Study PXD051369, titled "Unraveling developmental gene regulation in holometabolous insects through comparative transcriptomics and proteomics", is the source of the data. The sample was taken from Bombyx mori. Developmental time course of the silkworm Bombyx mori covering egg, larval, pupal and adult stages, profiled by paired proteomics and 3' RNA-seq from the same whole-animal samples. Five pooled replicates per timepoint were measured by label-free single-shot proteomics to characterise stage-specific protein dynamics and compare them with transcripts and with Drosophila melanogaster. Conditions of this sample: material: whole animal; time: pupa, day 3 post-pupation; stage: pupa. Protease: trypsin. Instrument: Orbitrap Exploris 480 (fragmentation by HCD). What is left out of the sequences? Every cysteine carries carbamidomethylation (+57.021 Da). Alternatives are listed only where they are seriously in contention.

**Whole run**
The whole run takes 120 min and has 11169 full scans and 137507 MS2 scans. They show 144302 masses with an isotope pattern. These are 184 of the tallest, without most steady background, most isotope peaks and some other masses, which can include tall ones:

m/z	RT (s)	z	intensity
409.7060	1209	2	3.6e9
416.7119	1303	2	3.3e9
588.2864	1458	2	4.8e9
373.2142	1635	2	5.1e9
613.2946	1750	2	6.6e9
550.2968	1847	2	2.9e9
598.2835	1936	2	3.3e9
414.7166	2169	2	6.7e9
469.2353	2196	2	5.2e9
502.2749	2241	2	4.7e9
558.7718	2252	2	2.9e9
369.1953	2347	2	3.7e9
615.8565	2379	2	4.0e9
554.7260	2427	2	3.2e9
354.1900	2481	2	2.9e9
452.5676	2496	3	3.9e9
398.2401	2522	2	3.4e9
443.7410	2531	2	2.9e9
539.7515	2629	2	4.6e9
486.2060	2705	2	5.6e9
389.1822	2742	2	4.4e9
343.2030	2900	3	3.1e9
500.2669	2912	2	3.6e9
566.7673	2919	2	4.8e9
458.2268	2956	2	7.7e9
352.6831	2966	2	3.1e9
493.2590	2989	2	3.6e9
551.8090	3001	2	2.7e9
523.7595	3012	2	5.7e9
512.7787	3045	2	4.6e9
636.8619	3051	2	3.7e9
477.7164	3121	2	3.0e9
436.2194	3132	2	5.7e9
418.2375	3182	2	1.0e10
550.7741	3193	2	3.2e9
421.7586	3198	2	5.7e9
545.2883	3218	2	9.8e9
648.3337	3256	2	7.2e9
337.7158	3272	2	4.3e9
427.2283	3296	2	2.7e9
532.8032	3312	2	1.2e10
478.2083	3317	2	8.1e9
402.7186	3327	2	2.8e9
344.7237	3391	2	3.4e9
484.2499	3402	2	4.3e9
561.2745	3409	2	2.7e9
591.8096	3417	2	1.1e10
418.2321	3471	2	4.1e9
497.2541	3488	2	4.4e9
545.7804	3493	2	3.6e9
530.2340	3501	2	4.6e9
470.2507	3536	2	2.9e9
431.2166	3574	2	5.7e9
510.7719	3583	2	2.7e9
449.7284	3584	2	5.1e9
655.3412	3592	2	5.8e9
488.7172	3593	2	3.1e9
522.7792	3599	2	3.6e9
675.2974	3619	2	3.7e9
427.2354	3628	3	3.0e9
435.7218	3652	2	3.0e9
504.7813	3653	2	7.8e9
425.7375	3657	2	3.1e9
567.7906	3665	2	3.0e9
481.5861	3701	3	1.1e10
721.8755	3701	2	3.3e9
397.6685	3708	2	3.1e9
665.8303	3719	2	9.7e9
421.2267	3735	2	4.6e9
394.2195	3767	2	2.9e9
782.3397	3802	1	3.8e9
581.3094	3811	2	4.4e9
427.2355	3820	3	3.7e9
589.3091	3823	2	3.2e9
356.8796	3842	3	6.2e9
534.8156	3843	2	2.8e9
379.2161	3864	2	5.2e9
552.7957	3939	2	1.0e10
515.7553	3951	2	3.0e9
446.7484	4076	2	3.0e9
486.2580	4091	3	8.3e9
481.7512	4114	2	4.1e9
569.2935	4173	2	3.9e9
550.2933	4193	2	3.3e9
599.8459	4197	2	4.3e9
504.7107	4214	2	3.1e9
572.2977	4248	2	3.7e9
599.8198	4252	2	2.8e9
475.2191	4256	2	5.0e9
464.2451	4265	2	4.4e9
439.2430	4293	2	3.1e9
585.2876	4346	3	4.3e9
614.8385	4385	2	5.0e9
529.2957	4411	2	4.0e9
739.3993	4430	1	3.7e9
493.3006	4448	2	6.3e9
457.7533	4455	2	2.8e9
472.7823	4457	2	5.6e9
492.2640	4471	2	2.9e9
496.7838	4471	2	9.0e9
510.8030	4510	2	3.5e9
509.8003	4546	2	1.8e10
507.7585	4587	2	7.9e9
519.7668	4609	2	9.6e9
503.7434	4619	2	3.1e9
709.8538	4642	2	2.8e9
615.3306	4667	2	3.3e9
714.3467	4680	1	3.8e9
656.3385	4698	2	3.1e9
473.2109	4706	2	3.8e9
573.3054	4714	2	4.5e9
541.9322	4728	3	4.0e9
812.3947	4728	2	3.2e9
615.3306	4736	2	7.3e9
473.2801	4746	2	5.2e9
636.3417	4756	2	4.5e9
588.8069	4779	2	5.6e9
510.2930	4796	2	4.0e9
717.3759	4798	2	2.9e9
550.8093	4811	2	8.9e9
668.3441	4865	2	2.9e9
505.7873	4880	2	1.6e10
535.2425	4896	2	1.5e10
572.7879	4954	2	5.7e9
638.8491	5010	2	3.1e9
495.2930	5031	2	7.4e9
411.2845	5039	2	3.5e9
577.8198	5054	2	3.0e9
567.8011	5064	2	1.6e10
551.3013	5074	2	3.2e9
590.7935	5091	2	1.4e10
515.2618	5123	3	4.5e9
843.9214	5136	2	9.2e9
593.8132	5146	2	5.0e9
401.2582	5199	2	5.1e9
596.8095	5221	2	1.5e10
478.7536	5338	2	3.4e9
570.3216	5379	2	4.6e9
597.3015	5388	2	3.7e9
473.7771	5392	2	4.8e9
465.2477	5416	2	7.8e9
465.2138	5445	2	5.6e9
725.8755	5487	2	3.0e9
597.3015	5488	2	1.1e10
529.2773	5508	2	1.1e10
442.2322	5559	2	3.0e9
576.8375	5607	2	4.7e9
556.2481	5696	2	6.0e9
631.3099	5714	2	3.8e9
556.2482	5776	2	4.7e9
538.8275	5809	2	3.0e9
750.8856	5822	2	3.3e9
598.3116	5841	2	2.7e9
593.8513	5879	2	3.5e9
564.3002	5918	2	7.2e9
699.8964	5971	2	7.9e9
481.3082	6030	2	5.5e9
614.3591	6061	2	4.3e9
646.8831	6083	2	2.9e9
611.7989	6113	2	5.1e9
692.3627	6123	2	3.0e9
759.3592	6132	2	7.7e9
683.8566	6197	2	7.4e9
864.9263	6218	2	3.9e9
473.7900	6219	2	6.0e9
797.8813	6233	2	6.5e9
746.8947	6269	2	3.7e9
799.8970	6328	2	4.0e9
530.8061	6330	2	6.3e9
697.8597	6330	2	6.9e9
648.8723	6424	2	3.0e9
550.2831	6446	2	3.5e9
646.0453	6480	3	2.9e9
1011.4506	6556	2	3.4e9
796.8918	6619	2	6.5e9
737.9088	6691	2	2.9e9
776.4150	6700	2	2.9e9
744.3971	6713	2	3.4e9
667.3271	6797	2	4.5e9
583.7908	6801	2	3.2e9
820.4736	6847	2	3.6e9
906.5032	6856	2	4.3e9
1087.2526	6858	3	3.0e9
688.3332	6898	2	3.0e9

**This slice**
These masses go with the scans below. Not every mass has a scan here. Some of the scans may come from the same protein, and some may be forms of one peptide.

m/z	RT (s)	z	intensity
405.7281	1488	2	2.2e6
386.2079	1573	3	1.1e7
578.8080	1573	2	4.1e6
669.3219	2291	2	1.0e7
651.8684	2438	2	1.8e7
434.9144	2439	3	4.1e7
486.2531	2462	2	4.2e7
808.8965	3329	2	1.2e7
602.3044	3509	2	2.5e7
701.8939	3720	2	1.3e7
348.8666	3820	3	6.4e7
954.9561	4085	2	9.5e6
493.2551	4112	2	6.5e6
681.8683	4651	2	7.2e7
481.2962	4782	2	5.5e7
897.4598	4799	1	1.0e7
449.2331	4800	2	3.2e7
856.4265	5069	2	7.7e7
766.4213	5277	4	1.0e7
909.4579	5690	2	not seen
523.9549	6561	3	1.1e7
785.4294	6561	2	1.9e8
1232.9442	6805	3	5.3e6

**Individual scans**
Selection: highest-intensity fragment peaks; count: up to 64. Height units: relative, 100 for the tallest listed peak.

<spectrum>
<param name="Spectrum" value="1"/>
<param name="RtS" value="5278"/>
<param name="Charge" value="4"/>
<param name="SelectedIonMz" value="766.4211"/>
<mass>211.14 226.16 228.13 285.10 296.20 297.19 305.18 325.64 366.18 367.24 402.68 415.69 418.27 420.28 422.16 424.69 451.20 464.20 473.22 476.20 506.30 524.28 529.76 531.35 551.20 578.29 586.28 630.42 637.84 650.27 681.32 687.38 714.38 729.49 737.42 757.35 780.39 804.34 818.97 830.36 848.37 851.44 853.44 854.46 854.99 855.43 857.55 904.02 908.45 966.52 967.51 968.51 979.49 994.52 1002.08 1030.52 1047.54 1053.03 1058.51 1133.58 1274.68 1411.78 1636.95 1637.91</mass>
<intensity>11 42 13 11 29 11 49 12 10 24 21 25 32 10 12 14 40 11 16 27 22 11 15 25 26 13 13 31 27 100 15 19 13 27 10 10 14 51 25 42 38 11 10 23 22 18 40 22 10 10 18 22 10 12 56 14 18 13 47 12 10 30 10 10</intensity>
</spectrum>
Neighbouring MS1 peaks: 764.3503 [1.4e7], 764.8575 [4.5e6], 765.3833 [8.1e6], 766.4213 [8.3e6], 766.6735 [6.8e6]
Peak assignments: y3 at 305.18, y4 at 418.27, y5 at 531.35, y6 at 630.42, y7 at 729.49, y8 at 857.55, y13 at 1411.78, y15 at 1636.95, y15^2 at 818.97, y17^2 at 904.02, y19^2 at 1002.08, b2 at 285.10, b3 at 422.16, b4 at 551.20, b5 at 650.27, b5^2 at 325.64, b7 at 848.37, b7^2 at 424.69, b8^2 at 473.22, b9 at 1058.51, b9^2 at 529.76, b10^2 at 578.29, b19^2 at 1053.03, y8-H2O^2 at 420.28, b5-CH4SO at 586.28, b7-H2O at 830.36, b7-H2O^2 at 415.69, b18-H2O^2 at 979.49, a9 at 1030.52, int PL at 211.14, int PK at 226.16, int VQ at 228.13, int PVV at 296.20, int APK at 297.19, int HEV at 366.18, int PVVA at 367.24, int PTPLP at 506.30, int PKPDNE at 681.32
Best candidate: M[+15.9949]HHEVPTPLPVVAPKPDNEVQVVIITGK isolated at M+2, 0.85; alternatively MH[+15.9949]HEVPTPLPVVAPKPDNEVQVVIITGK isolated at M+2, 0.10
Protein: FERM domain-containing protein (A0A8R2R863)

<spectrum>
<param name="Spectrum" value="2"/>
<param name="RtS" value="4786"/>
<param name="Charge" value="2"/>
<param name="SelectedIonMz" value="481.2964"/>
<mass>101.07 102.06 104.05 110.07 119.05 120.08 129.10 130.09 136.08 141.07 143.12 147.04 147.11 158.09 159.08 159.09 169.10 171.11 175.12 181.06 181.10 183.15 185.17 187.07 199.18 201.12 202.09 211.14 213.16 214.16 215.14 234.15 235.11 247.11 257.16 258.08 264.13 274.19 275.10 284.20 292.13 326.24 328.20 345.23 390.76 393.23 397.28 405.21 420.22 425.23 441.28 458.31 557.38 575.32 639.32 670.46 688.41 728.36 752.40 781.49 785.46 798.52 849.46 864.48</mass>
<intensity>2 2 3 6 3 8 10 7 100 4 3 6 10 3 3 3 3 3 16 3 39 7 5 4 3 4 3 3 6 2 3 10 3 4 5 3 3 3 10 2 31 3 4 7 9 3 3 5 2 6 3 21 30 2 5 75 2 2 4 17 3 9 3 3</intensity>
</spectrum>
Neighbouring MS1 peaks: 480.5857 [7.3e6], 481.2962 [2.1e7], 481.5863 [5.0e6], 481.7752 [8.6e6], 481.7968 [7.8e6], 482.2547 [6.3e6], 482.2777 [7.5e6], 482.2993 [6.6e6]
Peak assignments: y1 at 175.12, y2 at 274.19, y3 at 345.23, y4 at 458.31, y5 at 557.38, y6 at 670.46, y7 at 798.52, b2 at 292.13, b3 at 405.21, b6 at 688.41, y1-NH3 at 158.09, y2-NH3 at 257.16, y3-NH3 at 328.20, y4-NH3 at 441.28, y7-NH3 at 781.49, b2-NH3 at 275.10, a2 at 264.13, int AV-CO at 143.12, int AV at 171.11, int LV-CO at 185.17, int LV at 213.16, int VLA at 284.20, int LVL at 326.24, int LVLA at 397.28, imm(Q) at 101.07, imm(Y) at 136.08
Best candidate: YQLVLAVR, 0.99
Protein: FERM domain-containing protein (A0A8R2R863)

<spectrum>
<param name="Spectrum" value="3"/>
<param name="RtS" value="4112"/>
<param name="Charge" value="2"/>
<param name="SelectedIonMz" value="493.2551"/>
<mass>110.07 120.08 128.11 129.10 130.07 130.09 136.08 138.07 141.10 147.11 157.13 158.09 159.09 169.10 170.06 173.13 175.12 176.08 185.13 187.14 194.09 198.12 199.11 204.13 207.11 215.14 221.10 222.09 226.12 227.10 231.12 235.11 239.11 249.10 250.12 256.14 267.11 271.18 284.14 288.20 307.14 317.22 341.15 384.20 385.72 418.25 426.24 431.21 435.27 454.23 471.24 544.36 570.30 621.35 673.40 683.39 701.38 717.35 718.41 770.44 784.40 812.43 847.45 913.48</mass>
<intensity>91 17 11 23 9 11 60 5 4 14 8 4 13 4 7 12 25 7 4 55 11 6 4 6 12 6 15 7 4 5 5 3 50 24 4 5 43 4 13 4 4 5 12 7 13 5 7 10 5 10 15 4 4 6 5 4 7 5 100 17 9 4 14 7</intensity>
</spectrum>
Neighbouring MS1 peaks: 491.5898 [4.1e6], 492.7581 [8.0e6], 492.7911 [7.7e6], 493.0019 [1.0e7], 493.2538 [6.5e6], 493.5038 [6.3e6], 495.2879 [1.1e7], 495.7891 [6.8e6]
Peak assignments: y1 at 175.12, y2 at 288.20, y3 at 435.27, y4 at 621.35, y5 at 718.41, y6 at 847.45, b2 at 267.11, y1-NH3 at 158.09, y2-NH3 at 271.18, y3-NH3 at 418.25, y5-NH3 at 701.38, b2-H2O at 249.10, a2 at 239.11, int EP-CO at 199.11, int EP at 227.10, int PW-CO at 256.14, int PW at 284.14, int PWF at 431.21, imm(H) at 110.07, imm(F) at 120.08, imm(W) at 159.09
Best candidate: HEPWFLR isolated at M+1, 0.90
Protein: FERM domain-containing protein (A0A8R2R863)

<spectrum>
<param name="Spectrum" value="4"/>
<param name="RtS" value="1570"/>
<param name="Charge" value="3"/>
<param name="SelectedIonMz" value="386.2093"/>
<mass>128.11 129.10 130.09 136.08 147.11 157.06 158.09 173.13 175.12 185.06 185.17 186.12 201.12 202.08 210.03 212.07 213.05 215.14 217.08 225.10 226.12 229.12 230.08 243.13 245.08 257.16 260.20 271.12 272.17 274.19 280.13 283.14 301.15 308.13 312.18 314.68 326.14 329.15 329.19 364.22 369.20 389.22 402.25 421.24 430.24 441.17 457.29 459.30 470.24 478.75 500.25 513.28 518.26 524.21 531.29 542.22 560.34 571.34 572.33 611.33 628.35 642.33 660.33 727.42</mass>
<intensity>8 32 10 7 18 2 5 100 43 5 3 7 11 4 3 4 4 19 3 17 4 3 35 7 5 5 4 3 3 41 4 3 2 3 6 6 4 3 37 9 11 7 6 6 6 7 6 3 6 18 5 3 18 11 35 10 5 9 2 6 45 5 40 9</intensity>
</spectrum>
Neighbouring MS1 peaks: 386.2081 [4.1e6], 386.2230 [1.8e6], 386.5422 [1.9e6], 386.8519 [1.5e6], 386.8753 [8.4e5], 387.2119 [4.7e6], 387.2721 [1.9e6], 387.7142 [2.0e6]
Peak assignments: y1 at 175.12, y3 at 329.19, y4 at 457.29, y5 at 571.34, y6 at 628.35, y6^2 at 314.68, y7 at 727.42, y7^2 at 364.22, y8^2 at 421.24, y9^2 at 478.75, b2 at 201.12, y1-NH3 at 158.09, y6-NH3 at 611.33, y9-NH3^2 at 470.24, a2 at 173.13, int DN-CO at 202.08, int LD at 229.12, int DN at 230.08, int DNV at 329.15
Best candidate: SLDNVGNKPGR, 0.99
Protein: FERM domain-containing protein (A0A8R2R863)
Likely also present: SHTDTVEDVR/3 at m/z 386.85, with b2 at 225.10, y2 at 274.19, b3 at 326.14, y3 at 389.22, b4 at 441.17, y4 at 518.26, b5 at 542.22

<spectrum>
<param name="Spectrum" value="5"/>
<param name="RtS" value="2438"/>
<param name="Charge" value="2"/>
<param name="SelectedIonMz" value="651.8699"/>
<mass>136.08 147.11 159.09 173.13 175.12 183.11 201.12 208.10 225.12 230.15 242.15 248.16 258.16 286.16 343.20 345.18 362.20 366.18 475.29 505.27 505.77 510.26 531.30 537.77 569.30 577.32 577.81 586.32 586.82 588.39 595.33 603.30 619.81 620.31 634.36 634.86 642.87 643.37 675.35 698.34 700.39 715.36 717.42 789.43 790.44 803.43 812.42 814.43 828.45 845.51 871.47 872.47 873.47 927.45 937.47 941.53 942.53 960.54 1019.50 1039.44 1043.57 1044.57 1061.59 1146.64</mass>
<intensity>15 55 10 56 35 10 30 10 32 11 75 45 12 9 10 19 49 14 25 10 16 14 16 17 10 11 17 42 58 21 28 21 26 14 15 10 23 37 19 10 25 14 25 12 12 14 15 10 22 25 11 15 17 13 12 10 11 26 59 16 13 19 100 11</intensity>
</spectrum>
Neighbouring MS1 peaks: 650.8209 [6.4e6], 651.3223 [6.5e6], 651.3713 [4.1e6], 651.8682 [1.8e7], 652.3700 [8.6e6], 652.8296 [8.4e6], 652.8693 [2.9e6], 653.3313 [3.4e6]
Peak assignments: y1 at 147.11, y2 at 248.16, y3 at 362.20, y4 at 475.29, y6 at 717.42, y7 at 845.51, y8 at 960.54, y9 at 1061.59, y9^2 at 531.30, y10^2 at 595.33, b2 at 242.15, b3 at 343.20, b5 at 586.32, b6 at 715.36, b7 at 828.45, b8 at 941.53, y2-H2O at 230.15, y3-NH3 at 345.18, y6-NH3 at 700.39, y8-H2O at 942.53, y9-H2O at 1043.57, y9-NH3 at 1044.57, y10-NH3^2 at 586.82, b2-NH3 at 225.12, b5-NH3 at 569.30, b6-NH3 at 698.34
Best candidate: IQTDKELINTK, 0.99
Protein: FERM domain-containing protein (A0A8R2R863)

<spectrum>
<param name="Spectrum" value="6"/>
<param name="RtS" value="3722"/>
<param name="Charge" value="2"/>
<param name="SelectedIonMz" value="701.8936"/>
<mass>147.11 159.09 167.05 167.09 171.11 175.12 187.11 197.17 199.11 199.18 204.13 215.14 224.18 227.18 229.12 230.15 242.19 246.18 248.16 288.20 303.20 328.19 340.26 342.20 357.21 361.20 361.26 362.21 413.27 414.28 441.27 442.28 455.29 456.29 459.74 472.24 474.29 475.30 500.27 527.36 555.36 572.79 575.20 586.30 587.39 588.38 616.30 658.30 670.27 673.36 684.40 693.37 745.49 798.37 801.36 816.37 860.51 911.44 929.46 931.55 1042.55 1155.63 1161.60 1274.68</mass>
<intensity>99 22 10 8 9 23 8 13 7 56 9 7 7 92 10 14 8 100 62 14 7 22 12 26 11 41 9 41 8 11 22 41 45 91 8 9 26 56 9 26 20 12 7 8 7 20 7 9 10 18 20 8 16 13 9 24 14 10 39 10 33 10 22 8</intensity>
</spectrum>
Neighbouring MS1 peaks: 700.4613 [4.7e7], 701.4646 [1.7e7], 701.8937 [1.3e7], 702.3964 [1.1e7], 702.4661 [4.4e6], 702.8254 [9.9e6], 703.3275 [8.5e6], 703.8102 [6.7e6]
Peak assignments: y1 at 147.11, y2 at 248.16, y7 at 745.49, y8 at 860.51, y9 at 931.55, y11 at 1161.60, y12 at 1274.68, b2 at 242.19, b3 at 357.21, b4 at 472.24, b6 at 658.30, b8 at 816.37, b9 at 929.46, b10 at 1042.55, b11 at 1155.63, y2-H2O at 230.15, y11-NH3^2 at 572.79, b2-H2O at 224.18, b8-H2O at 798.37, b9-H2O at 911.44, int ILI at 340.26
Best candidate: KLDDAN[+0.9840]GTILITK, 0.99
Protein: FERM domain-containing protein (A0A8R2R863)

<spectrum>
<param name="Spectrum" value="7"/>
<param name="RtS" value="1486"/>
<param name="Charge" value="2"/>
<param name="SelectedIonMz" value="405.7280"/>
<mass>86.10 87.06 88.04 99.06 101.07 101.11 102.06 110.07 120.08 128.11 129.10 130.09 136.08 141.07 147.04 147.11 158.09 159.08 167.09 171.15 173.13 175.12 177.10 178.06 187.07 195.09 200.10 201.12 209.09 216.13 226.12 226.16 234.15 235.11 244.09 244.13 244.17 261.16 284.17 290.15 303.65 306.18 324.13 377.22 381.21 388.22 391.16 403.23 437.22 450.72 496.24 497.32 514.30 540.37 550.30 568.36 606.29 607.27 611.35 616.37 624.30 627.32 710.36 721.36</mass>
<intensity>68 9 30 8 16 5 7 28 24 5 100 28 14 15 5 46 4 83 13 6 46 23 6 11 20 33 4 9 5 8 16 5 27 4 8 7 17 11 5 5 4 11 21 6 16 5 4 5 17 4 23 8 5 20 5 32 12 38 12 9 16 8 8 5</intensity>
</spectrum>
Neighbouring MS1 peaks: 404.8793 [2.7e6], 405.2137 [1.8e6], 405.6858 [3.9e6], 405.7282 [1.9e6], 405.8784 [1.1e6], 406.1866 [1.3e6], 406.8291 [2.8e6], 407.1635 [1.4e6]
Peak assignments: y1 at 147.11, y2 at 261.16, y4^2 at 244.17, y5 at 616.37, y6^2 at 377.22, b2 at 195.09, b3 at 324.13, b4 at 437.22, b5 at 550.30, y1-H2O at 129.10, y1-NH3 at 130.09, y2-NH3 at 244.13, a2 at 167.09, imm(L/I) at 86.10, imm(N) at 87.06, imm(K) at 101.11, imm(E) at 102.06, imm(H) at 110.07
Best candidate: GHELLNK, 0.99
Protein: FERM domain-containing protein (A0A8R2R863)

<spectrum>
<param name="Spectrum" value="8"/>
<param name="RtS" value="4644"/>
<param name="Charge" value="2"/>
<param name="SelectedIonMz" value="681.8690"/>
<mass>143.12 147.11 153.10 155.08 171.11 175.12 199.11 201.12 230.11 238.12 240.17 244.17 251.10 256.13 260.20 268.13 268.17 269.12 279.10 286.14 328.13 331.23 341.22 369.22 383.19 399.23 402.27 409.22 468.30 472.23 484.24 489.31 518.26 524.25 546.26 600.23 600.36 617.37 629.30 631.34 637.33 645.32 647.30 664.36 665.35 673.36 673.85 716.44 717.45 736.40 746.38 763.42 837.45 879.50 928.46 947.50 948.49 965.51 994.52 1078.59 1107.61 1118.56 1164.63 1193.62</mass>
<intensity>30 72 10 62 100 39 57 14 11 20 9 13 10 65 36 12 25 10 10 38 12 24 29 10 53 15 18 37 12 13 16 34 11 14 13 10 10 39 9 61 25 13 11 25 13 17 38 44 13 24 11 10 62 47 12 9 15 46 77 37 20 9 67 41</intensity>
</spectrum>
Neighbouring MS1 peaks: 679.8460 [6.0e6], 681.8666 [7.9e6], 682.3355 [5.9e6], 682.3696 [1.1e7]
Peak assignments: y1 at 147.11, y2 at 260.20, y3 at 331.23, y4 at 402.27, y5 at 489.31, y6 at 617.37, y7 at 716.44, y8 at 879.50, y9 at 994.52, y10 at 1107.61, y11 at 1164.63, y12^2 at 631.34, b2 at 199.11, b3 at 256.13, b4 at 369.22, b5 at 484.24, b6 at 647.30, b7 at 746.38, b3-H2O at 238.12, b6-H2O at 629.30, a2 at 171.11, a4 at 341.22, precursor-NH3^2 at 673.36, int PG at 155.08, int SAA at 230.11, int DY-CO at 251.10, int PGL at 268.17, int DY at 279.10, int GLD at 286.14, int PGLD at 383.19, int PGLDY at 546.26, int PGLDYV at 645.32
Best candidate: TPGLDYVQSAALK, 0.99
Protein: FERM domain-containing protein (A0A8R2R863)

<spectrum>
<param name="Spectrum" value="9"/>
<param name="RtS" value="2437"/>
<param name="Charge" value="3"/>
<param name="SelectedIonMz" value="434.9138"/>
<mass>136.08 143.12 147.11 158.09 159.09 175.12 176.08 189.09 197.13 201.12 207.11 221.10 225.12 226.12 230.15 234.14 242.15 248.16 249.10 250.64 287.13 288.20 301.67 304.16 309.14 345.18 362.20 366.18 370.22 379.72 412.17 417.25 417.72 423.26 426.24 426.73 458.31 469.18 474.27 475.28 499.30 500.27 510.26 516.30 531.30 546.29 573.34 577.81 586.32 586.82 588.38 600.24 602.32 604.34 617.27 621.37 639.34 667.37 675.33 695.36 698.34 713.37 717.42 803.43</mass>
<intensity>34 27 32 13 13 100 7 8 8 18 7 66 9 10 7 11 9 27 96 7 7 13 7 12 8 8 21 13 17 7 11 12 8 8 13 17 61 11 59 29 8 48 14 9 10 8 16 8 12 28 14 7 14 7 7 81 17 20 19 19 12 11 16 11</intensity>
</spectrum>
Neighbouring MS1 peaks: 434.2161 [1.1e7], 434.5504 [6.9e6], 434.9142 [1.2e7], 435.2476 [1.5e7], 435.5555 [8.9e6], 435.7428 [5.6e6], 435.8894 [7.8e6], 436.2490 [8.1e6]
The same neutral mass as scan 5, at another charge and at about the same time. Recurring here: scan 5's b2, b5, y1, y2, y3, y6 and y9^2.
Peak assignments: y1 at 147.11, y2 at 248.16, y3 at 362.20, y5 at 588.38, y6 at 717.42, y7^2 at 423.26, y9^2 at 531.30, b2 at 242.15, b5 at 586.32, y2-H2O at 230.15, y3-NH3 at 345.18, y10-NH3^2 at 586.82, b2-NH3 at 225.12, b6-NH3 at 698.34
Best candidate: IQTDKELINTK, 0.99
Protein: FERM domain-containing protein (A0A8R2R863)
Likely also present: DIHM[+15.9949]SQVGLER/3 at m/z 434.22, with y1 at 175.12, y2 at 304.16, b3 at 366.18, y3 at 417.25, y4 at 474.27, y5 at 573.34, b5 at 600.24

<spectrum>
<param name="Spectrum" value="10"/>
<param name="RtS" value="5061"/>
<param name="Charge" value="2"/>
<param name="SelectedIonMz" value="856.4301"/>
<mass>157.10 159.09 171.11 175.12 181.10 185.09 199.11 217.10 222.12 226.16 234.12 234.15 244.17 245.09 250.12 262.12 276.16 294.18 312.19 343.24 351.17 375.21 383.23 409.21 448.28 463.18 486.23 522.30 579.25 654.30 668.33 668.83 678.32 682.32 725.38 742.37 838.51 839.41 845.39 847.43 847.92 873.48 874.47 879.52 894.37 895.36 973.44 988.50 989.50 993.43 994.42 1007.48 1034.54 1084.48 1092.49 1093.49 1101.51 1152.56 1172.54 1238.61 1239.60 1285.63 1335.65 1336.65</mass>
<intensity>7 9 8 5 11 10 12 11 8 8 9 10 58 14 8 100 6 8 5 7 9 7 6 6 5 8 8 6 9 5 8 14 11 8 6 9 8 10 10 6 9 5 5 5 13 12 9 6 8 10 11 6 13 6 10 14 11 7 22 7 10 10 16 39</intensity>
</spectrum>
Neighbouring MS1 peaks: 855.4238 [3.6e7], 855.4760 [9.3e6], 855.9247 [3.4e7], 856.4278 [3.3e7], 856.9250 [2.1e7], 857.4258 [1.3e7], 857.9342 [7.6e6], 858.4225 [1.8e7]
Peak assignments: y2 at 276.16, y4 at 522.30, y5 at 682.32, y6 at 845.39, y7 at 973.44, y8 at 1101.51, y9 at 1172.54, y10 at 1285.63, y12^2 at 742.37, y8-NH3 at 1084.48, b4-H2O at 409.21
Best candidate: IDPTLAQQYCFVEK, 0.90
Protein: FERM domain-containing protein (A0A8R2R863)

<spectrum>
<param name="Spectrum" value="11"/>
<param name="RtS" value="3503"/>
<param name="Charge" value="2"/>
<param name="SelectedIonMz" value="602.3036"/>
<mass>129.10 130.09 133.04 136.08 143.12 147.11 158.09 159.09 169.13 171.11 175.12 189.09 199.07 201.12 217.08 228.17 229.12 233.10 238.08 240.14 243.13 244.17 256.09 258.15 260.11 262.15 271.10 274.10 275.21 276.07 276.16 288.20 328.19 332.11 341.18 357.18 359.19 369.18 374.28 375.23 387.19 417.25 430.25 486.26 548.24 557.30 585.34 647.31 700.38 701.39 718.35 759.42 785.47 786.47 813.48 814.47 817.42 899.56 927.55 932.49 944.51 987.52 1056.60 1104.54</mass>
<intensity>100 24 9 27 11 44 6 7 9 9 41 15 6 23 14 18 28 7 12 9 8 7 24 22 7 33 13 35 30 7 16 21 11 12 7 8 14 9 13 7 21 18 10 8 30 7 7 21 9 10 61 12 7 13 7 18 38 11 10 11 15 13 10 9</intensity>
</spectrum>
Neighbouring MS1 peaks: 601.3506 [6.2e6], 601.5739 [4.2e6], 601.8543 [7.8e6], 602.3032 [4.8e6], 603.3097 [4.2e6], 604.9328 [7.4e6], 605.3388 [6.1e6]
Peak assignments: y1 at 147.11, y2 at 276.16, y3 at 375.23, y8 at 944.51, y9 at 1104.54, b2 at 260.11, y1-H2O at 129.10, y1-NH3 at 130.09, y2-H2O at 258.15, imm(C(cam)) at 133.04
Best candidate: VCDNLNLVEK, 0.75
Protein: FERM domain-containing protein (A0A8R2R863), if the peptide is right

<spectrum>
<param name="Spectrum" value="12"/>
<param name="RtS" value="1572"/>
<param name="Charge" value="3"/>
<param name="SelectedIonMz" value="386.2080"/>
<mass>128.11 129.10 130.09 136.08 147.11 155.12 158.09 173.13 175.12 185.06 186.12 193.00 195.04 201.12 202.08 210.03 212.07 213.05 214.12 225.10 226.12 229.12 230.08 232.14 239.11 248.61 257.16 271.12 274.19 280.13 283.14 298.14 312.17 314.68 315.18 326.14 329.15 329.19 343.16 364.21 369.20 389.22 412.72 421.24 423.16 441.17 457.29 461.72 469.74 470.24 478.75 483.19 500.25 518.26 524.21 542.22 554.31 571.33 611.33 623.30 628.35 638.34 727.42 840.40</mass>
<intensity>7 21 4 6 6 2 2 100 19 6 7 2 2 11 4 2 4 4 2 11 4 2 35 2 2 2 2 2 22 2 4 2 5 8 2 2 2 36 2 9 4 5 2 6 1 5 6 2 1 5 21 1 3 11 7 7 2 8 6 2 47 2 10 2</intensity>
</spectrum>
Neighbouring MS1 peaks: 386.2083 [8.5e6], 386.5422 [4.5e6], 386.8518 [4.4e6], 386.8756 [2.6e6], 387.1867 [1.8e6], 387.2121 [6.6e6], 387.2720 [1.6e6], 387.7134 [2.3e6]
Same precursor as scan 4 and at about the same time. Shared peaks include scan 4's y4, y5, y6, y6^2, y7, y7^2, y8^2 and y9^2.
Peak assignments: y1 at 175.12, y2 at 232.14, y3 at 329.19, y4 at 457.29, y5 at 571.33, y6 at 628.35, y6^2 at 314.68, y7 at 727.42, y7^2 at 364.21, y8^2 at 421.24, y9^2 at 478.75, b2 at 201.12, y1-NH3 at 158.09, y5-NH3 at 554.31, y6-NH3 at 611.33, y8-NH3^2 at 412.72, y9-H2O^2 at 469.74, y9-NH3^2 at 470.24, a2 at 173.13, int NV-CO at 186.12, int DN-CO at 202.08, int NV at 214.12, int LD at 229.12, int DN at 230.08, int DNV at 329.15
Best candidate: SLDNVGNKPGR, 0.99
Protein: FERM domain-containing protein (A0A8R2R863)
Likely also present: SHTDTVEDVR/3 at m/z 386.85, with b2 at 225.10, y2 at 274.19, y3 at 389.22, b4 at 441.17, y4 at 518.26, b5 at 542.22

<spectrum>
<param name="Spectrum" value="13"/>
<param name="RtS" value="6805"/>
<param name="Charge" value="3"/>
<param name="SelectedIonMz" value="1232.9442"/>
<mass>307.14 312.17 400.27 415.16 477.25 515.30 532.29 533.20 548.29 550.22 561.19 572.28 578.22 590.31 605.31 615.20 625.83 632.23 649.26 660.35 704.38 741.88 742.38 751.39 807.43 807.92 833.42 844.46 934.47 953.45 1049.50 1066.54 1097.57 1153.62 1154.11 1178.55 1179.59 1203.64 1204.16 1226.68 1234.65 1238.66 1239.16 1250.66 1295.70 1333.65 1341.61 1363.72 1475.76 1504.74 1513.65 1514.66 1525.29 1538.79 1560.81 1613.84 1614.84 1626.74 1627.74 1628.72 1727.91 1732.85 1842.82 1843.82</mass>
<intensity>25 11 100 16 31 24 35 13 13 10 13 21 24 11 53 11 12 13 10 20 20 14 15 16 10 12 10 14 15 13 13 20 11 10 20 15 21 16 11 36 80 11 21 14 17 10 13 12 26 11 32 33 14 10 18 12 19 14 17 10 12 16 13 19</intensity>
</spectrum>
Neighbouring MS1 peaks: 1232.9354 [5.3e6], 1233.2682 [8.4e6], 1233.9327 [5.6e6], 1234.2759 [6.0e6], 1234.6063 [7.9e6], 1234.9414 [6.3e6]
Peak assignments: y2 at 307.14, y4 at 477.25, y5 at 548.29, y6 at 605.31, y7 at 704.38, y8 at 833.42, y9 at 934.47, y10 at 1049.50, y11 at 1178.55, y12 at 1341.61, y14 at 1513.65, y15 at 1626.74, y17 at 1842.82, b9 at 953.45, b10 at 1066.54, b11^2 at 590.31, b12 at 1250.66, b12^2 at 625.83, b15 at 1613.84, b15^2 at 807.43, b13-H2O^2 at 660.35, b14-H2O^2 at 741.88, b14-H2O^2 iso1 at 742.38, b15^2 iso1 at 807.92, y14 iso1 at 1514.66, b15 iso1 at 1614.84, y15 iso1 at 1627.74, y17 iso1 at 1843.82
Best candidate: LPCSSVTHALLASYLLQSELGDYEDTEVGAGLCK, 0.90
Protein: FERM domain-containing protein (A0A8R2R863)

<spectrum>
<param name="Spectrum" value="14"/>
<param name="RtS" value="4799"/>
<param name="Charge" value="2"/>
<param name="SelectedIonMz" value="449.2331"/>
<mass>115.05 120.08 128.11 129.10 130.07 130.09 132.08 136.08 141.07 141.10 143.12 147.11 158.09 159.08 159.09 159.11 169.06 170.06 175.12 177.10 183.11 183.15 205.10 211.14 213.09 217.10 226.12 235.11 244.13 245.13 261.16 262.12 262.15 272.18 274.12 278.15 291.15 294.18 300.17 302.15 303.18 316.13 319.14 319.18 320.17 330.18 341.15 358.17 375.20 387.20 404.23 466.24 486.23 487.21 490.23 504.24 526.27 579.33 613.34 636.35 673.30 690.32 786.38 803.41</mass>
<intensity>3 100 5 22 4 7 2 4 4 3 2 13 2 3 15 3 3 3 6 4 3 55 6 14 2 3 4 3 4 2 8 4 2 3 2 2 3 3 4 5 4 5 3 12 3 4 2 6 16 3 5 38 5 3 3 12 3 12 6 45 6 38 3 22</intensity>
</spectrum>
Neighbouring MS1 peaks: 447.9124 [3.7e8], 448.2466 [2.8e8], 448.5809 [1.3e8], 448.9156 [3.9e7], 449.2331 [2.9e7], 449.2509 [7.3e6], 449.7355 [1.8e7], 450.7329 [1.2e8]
Peak assignments: y1 at 175.12, y4 at 466.24, y5 at 579.33, y6 at 636.35, b2 at 115.05, b3 at 262.12, b4 at 319.14, y1-NH3 at 158.09, y2-NH3 at 245.13, y3-NH3 at 302.15, a4 at 291.15, imm(F) at 120.08
Best candidate: GGFGLFGSR, 0.99
Protein: FERM domain-containing protein (A0A8R2R863)

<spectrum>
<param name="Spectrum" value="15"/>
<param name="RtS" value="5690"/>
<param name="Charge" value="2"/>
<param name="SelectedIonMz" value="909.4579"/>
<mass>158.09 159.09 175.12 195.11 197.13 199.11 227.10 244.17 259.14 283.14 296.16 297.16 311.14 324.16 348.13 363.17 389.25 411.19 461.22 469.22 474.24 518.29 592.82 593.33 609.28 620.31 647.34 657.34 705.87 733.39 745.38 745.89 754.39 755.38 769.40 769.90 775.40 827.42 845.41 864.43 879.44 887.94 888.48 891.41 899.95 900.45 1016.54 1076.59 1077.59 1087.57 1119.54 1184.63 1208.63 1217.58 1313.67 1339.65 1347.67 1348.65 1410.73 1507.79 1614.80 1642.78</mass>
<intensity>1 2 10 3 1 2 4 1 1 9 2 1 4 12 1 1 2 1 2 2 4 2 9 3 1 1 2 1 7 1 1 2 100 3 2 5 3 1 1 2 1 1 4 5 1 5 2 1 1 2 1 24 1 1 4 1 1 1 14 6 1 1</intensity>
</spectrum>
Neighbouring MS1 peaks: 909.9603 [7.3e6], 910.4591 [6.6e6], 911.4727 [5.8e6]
Peak assignments: y1 at 175.12, y3 at 389.25, y4 at 518.29, y5 at 647.34, y6 at 775.40, y7 at 888.48, y8 at 1016.54, y9 at 1087.57, y10 at 1184.63, y10^2 at 592.82, y11 at 1313.67, y11^2 at 657.34, y12 at 1410.73, y12^2 at 705.87, y13 at 1507.79, y13^2 at 754.39, b2 at 311.14, y1-NH3 at 158.09, y2-NH3 at 259.14, y13-NH3^2 at 745.89, y14-NH3^2 at 827.42, a2 at 283.14, precursor-H2O^2 at 900.45, int PP at 195.11, int PE-CO at 199.11, int PE at 227.10, int PAQ at 297.16, int PPE at 324.16, int PPEPAQ at 620.31
Best candidate: FYPPEPAQLQEELTR, 0.99
Protein: FERM domain-containing protein (A0A8R2R863)

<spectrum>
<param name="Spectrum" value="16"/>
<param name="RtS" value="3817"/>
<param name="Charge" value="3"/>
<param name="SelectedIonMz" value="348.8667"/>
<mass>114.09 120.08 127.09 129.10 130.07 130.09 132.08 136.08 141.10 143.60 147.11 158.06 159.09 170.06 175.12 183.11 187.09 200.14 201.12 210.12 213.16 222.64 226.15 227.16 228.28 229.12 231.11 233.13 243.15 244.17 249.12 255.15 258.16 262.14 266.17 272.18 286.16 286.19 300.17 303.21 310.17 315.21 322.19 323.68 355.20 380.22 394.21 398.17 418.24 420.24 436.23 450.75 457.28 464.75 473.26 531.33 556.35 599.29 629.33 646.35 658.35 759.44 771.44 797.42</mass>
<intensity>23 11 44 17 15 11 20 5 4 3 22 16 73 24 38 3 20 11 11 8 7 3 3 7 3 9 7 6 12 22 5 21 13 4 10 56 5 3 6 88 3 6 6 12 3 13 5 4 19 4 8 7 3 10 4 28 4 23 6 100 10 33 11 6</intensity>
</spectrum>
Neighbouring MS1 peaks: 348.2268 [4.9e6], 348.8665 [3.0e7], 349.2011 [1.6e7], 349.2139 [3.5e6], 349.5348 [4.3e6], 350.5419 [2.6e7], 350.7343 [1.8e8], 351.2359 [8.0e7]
Peak assignments: y1 at 175.12, y2 at 303.21, y3 at 418.24, y4 at 531.33, y4^2 at 266.17, y5 at 646.35, y5^2 at 323.68, y6 at 759.44, y6^2 at 380.22, y7^2 at 473.26, b2 at 286.16, y2-NH3 at 286.19, y2-NH3^2 at 143.60, y5-NH3 at 629.33, y7-NH3^2 at 464.75, a2 at 258.16, int ID-CO at 201.12, int ID at 229.12, int WI-CO at 272.18, int WI at 300.17, imm(W) at 159.09
Best candidate: VWIDLDKR, 0.99
Protein: FERM domain-containing protein (A0A8R2R863)

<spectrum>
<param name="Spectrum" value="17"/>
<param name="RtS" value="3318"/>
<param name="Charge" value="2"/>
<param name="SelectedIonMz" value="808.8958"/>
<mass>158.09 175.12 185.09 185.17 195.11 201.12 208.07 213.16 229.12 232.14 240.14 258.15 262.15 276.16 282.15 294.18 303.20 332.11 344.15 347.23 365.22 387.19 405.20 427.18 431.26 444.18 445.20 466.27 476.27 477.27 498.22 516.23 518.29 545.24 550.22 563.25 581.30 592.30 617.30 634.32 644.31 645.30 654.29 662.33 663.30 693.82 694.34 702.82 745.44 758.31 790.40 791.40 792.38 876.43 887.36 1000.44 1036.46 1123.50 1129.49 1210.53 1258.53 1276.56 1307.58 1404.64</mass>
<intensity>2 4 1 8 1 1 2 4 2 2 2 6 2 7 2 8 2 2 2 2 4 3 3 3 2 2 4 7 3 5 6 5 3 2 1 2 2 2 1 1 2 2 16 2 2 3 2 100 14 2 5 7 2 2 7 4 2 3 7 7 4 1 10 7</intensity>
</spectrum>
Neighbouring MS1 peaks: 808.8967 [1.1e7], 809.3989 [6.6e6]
Peak assignments: y2 at 276.16, y3 at 405.20, y4 at 518.29, y7 at 876.43, y8 at 1036.46, y9 at 1123.50, y10 at 1210.53, y11 at 1307.58, y11^2 at 654.29, y12 at 1404.64, y12^2 at 702.82, b2 at 213.16, y2-H2O at 258.15, y3-H2O at 387.19, y11-H2O^2 at 645.30, y12-H2O^2 at 693.82, a2 at 185.17, int PS at 185.09, int PP at 195.11, int PPS at 282.15, int VPP at 294.18
Best candidate: LVPPSSCTQELEEK, 0.99
Protein: FERM domain-containing protein (A0A8R2R863)

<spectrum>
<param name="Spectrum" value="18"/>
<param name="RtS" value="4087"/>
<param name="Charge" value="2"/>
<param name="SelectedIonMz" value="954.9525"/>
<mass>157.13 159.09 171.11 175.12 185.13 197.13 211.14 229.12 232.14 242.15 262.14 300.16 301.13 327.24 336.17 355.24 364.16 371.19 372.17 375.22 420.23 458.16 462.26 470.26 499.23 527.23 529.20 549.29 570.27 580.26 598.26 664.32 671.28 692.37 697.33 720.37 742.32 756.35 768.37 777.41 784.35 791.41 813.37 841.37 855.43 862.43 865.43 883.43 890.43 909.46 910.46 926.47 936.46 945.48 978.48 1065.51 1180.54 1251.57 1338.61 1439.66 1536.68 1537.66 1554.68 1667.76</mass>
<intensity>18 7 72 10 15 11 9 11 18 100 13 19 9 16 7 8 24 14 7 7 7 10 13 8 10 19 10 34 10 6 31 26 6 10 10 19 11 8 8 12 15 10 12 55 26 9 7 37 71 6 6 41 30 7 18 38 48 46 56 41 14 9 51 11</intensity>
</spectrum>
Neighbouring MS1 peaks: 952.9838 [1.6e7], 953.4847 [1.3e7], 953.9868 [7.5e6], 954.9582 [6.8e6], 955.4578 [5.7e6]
Peak assignments: y2 at 262.14, y3 at 375.22, y4 at 462.26, y5 at 549.29, y6 at 664.32, y7 at 777.41, y9 at 978.48, y10 at 1065.51, y11 at 1180.54, y12 at 1251.57, y13 at 1338.61, y14 at 1439.66, y15 at 1554.68, y16 at 1667.76, b2 at 171.11, b3 at 242.15, b4 at 355.24, b5 at 470.26, y15-H2O at 1536.68, y15-NH3 at 1537.66, a4 at 327.24, int AL-CO at 157.13, int AL at 185.13, int LD at 229.12, int ALD at 300.16, int AALD at 371.19
Best candidate: VAALDTSADSSNLDSSLDK, 0.99
Protein: FERM domain-containing protein (A0A8R2R863)

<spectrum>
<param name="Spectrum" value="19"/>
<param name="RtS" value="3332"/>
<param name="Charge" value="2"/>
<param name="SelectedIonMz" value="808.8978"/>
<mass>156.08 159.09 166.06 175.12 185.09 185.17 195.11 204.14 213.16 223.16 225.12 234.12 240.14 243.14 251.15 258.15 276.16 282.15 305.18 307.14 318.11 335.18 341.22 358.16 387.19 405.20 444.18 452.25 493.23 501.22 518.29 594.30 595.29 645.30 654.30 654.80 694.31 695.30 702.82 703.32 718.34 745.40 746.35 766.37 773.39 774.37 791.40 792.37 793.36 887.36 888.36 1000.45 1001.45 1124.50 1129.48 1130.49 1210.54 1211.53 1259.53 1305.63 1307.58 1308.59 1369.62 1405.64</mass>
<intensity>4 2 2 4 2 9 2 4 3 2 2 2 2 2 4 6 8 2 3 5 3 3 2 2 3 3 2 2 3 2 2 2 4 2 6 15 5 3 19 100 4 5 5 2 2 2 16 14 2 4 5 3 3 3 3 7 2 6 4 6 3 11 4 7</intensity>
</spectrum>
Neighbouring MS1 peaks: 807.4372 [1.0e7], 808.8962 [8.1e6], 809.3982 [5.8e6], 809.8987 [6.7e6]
Same precursor as scan 17 and at about the same time. Recurring here: scan 17's b2, y2, y3, y4, y10, y11, y11^2 and y12^2.
Peak assignments: y2 at 276.16, y3 at 405.20, y4 at 518.29, y10 at 1210.54, y11 at 1307.58, y11^2 at 654.30, y12^2 at 702.82, b2 at 213.16, y2-H2O at 258.15, y3-H2O at 387.19, y12-NH3^2 at 694.31, a2 at 185.17
Best candidate: LVPPSSCTQELEEK, 0.90
Protein: FERM domain-containing protein (A0A8R2R863)

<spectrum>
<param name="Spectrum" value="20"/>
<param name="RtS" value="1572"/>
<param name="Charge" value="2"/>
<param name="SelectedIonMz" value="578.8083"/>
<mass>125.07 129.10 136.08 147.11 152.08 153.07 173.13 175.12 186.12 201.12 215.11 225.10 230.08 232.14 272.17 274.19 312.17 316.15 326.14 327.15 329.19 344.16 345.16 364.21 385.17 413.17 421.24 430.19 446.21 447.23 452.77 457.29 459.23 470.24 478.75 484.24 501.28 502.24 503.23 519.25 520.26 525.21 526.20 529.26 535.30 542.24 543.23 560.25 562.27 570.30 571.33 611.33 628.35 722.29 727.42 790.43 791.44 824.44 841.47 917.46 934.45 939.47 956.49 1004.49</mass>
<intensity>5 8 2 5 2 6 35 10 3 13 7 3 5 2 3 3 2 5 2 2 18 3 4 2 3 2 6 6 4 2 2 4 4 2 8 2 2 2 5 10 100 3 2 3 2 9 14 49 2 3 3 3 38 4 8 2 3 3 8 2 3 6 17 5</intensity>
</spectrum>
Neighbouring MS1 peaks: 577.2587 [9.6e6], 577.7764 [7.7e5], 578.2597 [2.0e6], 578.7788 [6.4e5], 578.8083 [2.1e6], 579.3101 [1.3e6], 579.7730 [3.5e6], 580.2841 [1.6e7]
The same neutral mass as scan 12, at another charge and at about the same time. The peaks in common include that scan's y3, y4, y5, y6, y7, y7^2, y8^2 and y9^2.
Peak assignments: y1 at 175.12, y2 at 232.14, y3 at 329.19, y4 at 457.29, y5 at 571.33, y6 at 628.35, y7 at 727.42, y7^2 at 364.21, y8 at 841.47, y8^2 at 421.24, y9 at 956.49, y9^2 at 478.75, b2 at 201.12, b3 at 316.15, b4 at 430.19, b5 at 529.26, y2-NH3 at 215.11, y3-NH3 at 312.17, y6-NH3 at 611.33, y8-NH3 at 824.44, y9-NH3 at 939.47, y9-NH3^2 at 470.24, b4-NH3 at 413.17, a2 at 173.13, precursor-NH3^2 at 570.30, int DN at 230.08
Best candidate: SLDNVGNKPGR, 0.99
Protein: FERM domain-containing protein (A0A8R2R863)

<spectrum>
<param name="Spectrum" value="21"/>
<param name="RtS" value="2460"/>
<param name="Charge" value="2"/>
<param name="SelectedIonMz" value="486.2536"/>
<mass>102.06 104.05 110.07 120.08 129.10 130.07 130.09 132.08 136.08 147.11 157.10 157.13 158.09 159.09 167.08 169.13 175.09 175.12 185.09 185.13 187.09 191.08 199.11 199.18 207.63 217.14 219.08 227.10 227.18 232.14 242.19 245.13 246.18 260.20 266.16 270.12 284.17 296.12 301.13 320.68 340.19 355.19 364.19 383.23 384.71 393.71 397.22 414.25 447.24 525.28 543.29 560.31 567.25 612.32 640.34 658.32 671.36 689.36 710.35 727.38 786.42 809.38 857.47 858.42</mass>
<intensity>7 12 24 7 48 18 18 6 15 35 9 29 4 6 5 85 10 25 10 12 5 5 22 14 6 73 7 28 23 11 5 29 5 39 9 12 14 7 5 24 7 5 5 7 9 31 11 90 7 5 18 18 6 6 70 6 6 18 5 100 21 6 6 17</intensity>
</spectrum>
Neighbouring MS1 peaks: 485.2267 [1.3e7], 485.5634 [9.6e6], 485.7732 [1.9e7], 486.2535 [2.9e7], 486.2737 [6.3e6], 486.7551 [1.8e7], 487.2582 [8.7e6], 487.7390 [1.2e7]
Peak assignments: y1 at 175.12, y4 at 414.25, y4^2 at 207.63, y5 at 543.29, y6 at 640.34, y6^2 at 320.68, y7 at 727.38, y7^2 at 364.19, y8 at 858.42, b2 at 245.13, y1-NH3 at 158.09, y4-NH3 at 397.22, y5-H2O at 525.28, y7-NH3 at 710.35, y7-H2O^2 at 355.19, a2 at 217.14, int SP-CO at 157.10, int SP-H2O at 167.08, int SP at 185.09, int MS-CO at 191.08, int PE-CO at 199.11, int MS at 219.08, int PE at 227.10, imm(E) at 102.06, imm(M) at 104.05
Best candidate: LMSPEPAAR, 0.99
Protein: FERM domain-containing protein (A0A8R2R863)

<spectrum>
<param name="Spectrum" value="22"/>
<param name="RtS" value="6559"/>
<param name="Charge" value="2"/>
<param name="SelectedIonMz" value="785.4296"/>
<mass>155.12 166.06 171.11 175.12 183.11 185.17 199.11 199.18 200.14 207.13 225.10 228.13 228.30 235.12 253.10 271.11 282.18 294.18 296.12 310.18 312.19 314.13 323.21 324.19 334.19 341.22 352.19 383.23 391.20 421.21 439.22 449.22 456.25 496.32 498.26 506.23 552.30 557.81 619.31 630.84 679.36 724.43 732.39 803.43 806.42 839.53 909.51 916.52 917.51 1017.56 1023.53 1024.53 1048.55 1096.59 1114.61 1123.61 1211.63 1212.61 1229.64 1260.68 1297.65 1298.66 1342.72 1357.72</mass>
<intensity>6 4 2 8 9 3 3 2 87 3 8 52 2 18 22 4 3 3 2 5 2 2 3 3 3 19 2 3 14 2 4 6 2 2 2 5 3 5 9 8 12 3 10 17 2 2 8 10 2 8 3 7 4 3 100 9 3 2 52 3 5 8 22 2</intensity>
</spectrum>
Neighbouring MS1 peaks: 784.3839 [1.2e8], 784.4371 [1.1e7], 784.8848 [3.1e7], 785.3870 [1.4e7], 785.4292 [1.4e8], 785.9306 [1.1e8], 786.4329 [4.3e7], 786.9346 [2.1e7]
Peak assignments: y1 at 175.12, y3 at 391.20, y4 at 506.23, y5 at 619.31, y6 at 732.39, y7 at 803.43, y8 at 916.52, y9 at 1017.56, y10 at 1114.61, y10^2 at 557.81, y11 at 1229.64, y12 at 1342.72, b2 at 228.13, b3 at 341.22, b4 at 456.25, y10-H2O at 1096.59, y11-H2O at 1211.63, y11-NH3 at 1212.61, b3-H2O at 323.21, b3-NH3 at 324.19, b4-NH3 at 439.22, a2 at 200.14, int PT-CO at 171.11, int PT at 199.11, int PTL-H2O at 294.18, int DPT-H2O at 296.12, int PTL at 312.19, int DPT at 314.13, int PTLA at 383.23, int PTLAL at 496.32
Best candidate: NLIDPTLALLDSER, 0.99
Protein: FERM domain-containing protein (A0A8R2R863)

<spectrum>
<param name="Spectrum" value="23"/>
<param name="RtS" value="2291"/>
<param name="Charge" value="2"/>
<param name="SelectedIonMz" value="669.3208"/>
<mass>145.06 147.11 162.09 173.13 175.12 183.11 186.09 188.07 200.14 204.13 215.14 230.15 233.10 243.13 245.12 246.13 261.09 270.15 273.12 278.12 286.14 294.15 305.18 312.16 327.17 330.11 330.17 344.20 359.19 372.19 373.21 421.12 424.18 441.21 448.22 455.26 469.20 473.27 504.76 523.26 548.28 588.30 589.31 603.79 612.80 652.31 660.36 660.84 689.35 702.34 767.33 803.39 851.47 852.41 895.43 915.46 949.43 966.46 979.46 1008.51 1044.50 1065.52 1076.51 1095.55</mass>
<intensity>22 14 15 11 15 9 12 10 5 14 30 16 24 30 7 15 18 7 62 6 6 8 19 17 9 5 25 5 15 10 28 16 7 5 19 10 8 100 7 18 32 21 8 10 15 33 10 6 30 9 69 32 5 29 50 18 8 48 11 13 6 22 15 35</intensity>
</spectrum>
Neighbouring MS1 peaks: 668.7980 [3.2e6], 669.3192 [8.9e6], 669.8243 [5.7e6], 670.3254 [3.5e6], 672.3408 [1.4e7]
Peak assignments: y1 at 147.11, y2 at 204.13, y3 at 305.18, y5 at 473.27, y6 at 588.30, y7 at 689.35, y8 at 852.41, y9 at 966.46, y10 at 1065.52, b2 at 145.06, b3 at 273.12, b4 at 372.19, y4-NH3 at 359.19, y5-H2O at 455.26, y6-NH3^2 at 286.14, y9-NH3 at 949.43, b5-NH3 at 469.20, a3 at 245.12, int PAT at 270.15, int PATG at 327.17
Best candidate: SGQVNYTDPATGK, 0.99
Protein: FERM domain-containing protein (A0A8R2R863)
Likely also present: LESLKDEGQYR/2 at m/z 669.34, with y1 at 175.12, b2 at 243.13, b3 at 330.17, y4 at 523.26, y5 at 652.31, y6 at 767.33, y7 at 895.43, y8 at 1008.51, y9 at 1095.55

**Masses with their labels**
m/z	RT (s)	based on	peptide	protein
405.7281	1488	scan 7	GHELLNK	FERM domain-containing protein (A0A8R2R863)
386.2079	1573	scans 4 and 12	SLDNVGNKPGR	FERM domain-containing protein (A0A8R2R863)
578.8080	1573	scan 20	SLDNVGNKPGR	FERM domain-containing protein (A0A8R2R863)
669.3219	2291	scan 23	SGQVNYTDPATGK	FERM domain-containing protein (A0A8R2R863)
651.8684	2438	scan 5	IQTDKELINTK	FERM domain-containing protein (A0A8R2R863)
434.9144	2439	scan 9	IQTDKELINTK	FERM domain-containing protein (A0A8R2R863)
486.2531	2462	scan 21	LMSPEPAAR	FERM domain-containing protein (A0A8R2R863)
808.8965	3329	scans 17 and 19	LVPPSSCTQELEEK	FERM domain-containing protein (A0A8R2R863)
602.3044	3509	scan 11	VCDNLNLVEK (uncertain)	FERM domain-containing protein (A0A8R2R863), if the peptide is right
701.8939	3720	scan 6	KLDDAN[+0.9840]GTILITK	FERM domain-containing protein (A0A8R2R863)
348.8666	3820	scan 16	VWIDLDKR	FERM domain-containing protein (A0A8R2R863)
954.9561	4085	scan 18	VAALDTSADSSNLDSSLDK	FERM domain-containing protein (A0A8R2R863)
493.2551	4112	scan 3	HEPWFLR isolated at M+1	FERM domain-containing protein (A0A8R2R863)
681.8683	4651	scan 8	TPGLDYVQSAALK	FERM domain-containing protein (A0A8R2R863)
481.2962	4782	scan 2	YQLVLAVR	FERM domain-containing protein (A0A8R2R863)
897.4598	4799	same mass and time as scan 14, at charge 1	GGFGLFGSR	FERM domain-containing protein (A0A8R2R863)
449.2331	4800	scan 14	GGFGLFGSR	FERM domain-containing protein (A0A8R2R863)
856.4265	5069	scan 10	IDPTLAQQYCFVEK	FERM domain-containing protein (A0A8R2R863)
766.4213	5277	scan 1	M[+15.9949]HHEVPTPLPVVAPKPDNEVQVVIITGK isolated at M+2 (site uncertain)	FERM domain-containing protein (A0A8R2R863)
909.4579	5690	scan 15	FYPPEPAQLQEELTR	FERM domain-containing protein (A0A8R2R863)
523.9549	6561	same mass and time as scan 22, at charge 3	NLIDPTLALLDSER	FERM domain-containing protein (A0A8R2R863)
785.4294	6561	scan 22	NLIDPTLALLDSER	FERM domain-containing protein (A0A8R2R863)
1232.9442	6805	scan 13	LPCSSVTHALLASYLLQSELGDYEDTEVGAGLCK	FERM domain-containing protein (A0A8R2R863)

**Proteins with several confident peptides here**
- Scans 1, 2, 3, 4, 5, 6, 7, 8, 9, 10, 12, 13, 14, 15, 16, 17, 18, 19, 20, 21, 22 and 23: 18 peptides of FERM domain-containing protein (A0A8R2R863). These scans cover residues 52-58, 83-90, 97-103, 108-130, 138-171, 175-188, 311-319, 487-495, 531-549, 641-653, 658-699, 706-718, 728-751 and 780-804 of its 3034 residues. Scan 11 may belong here too.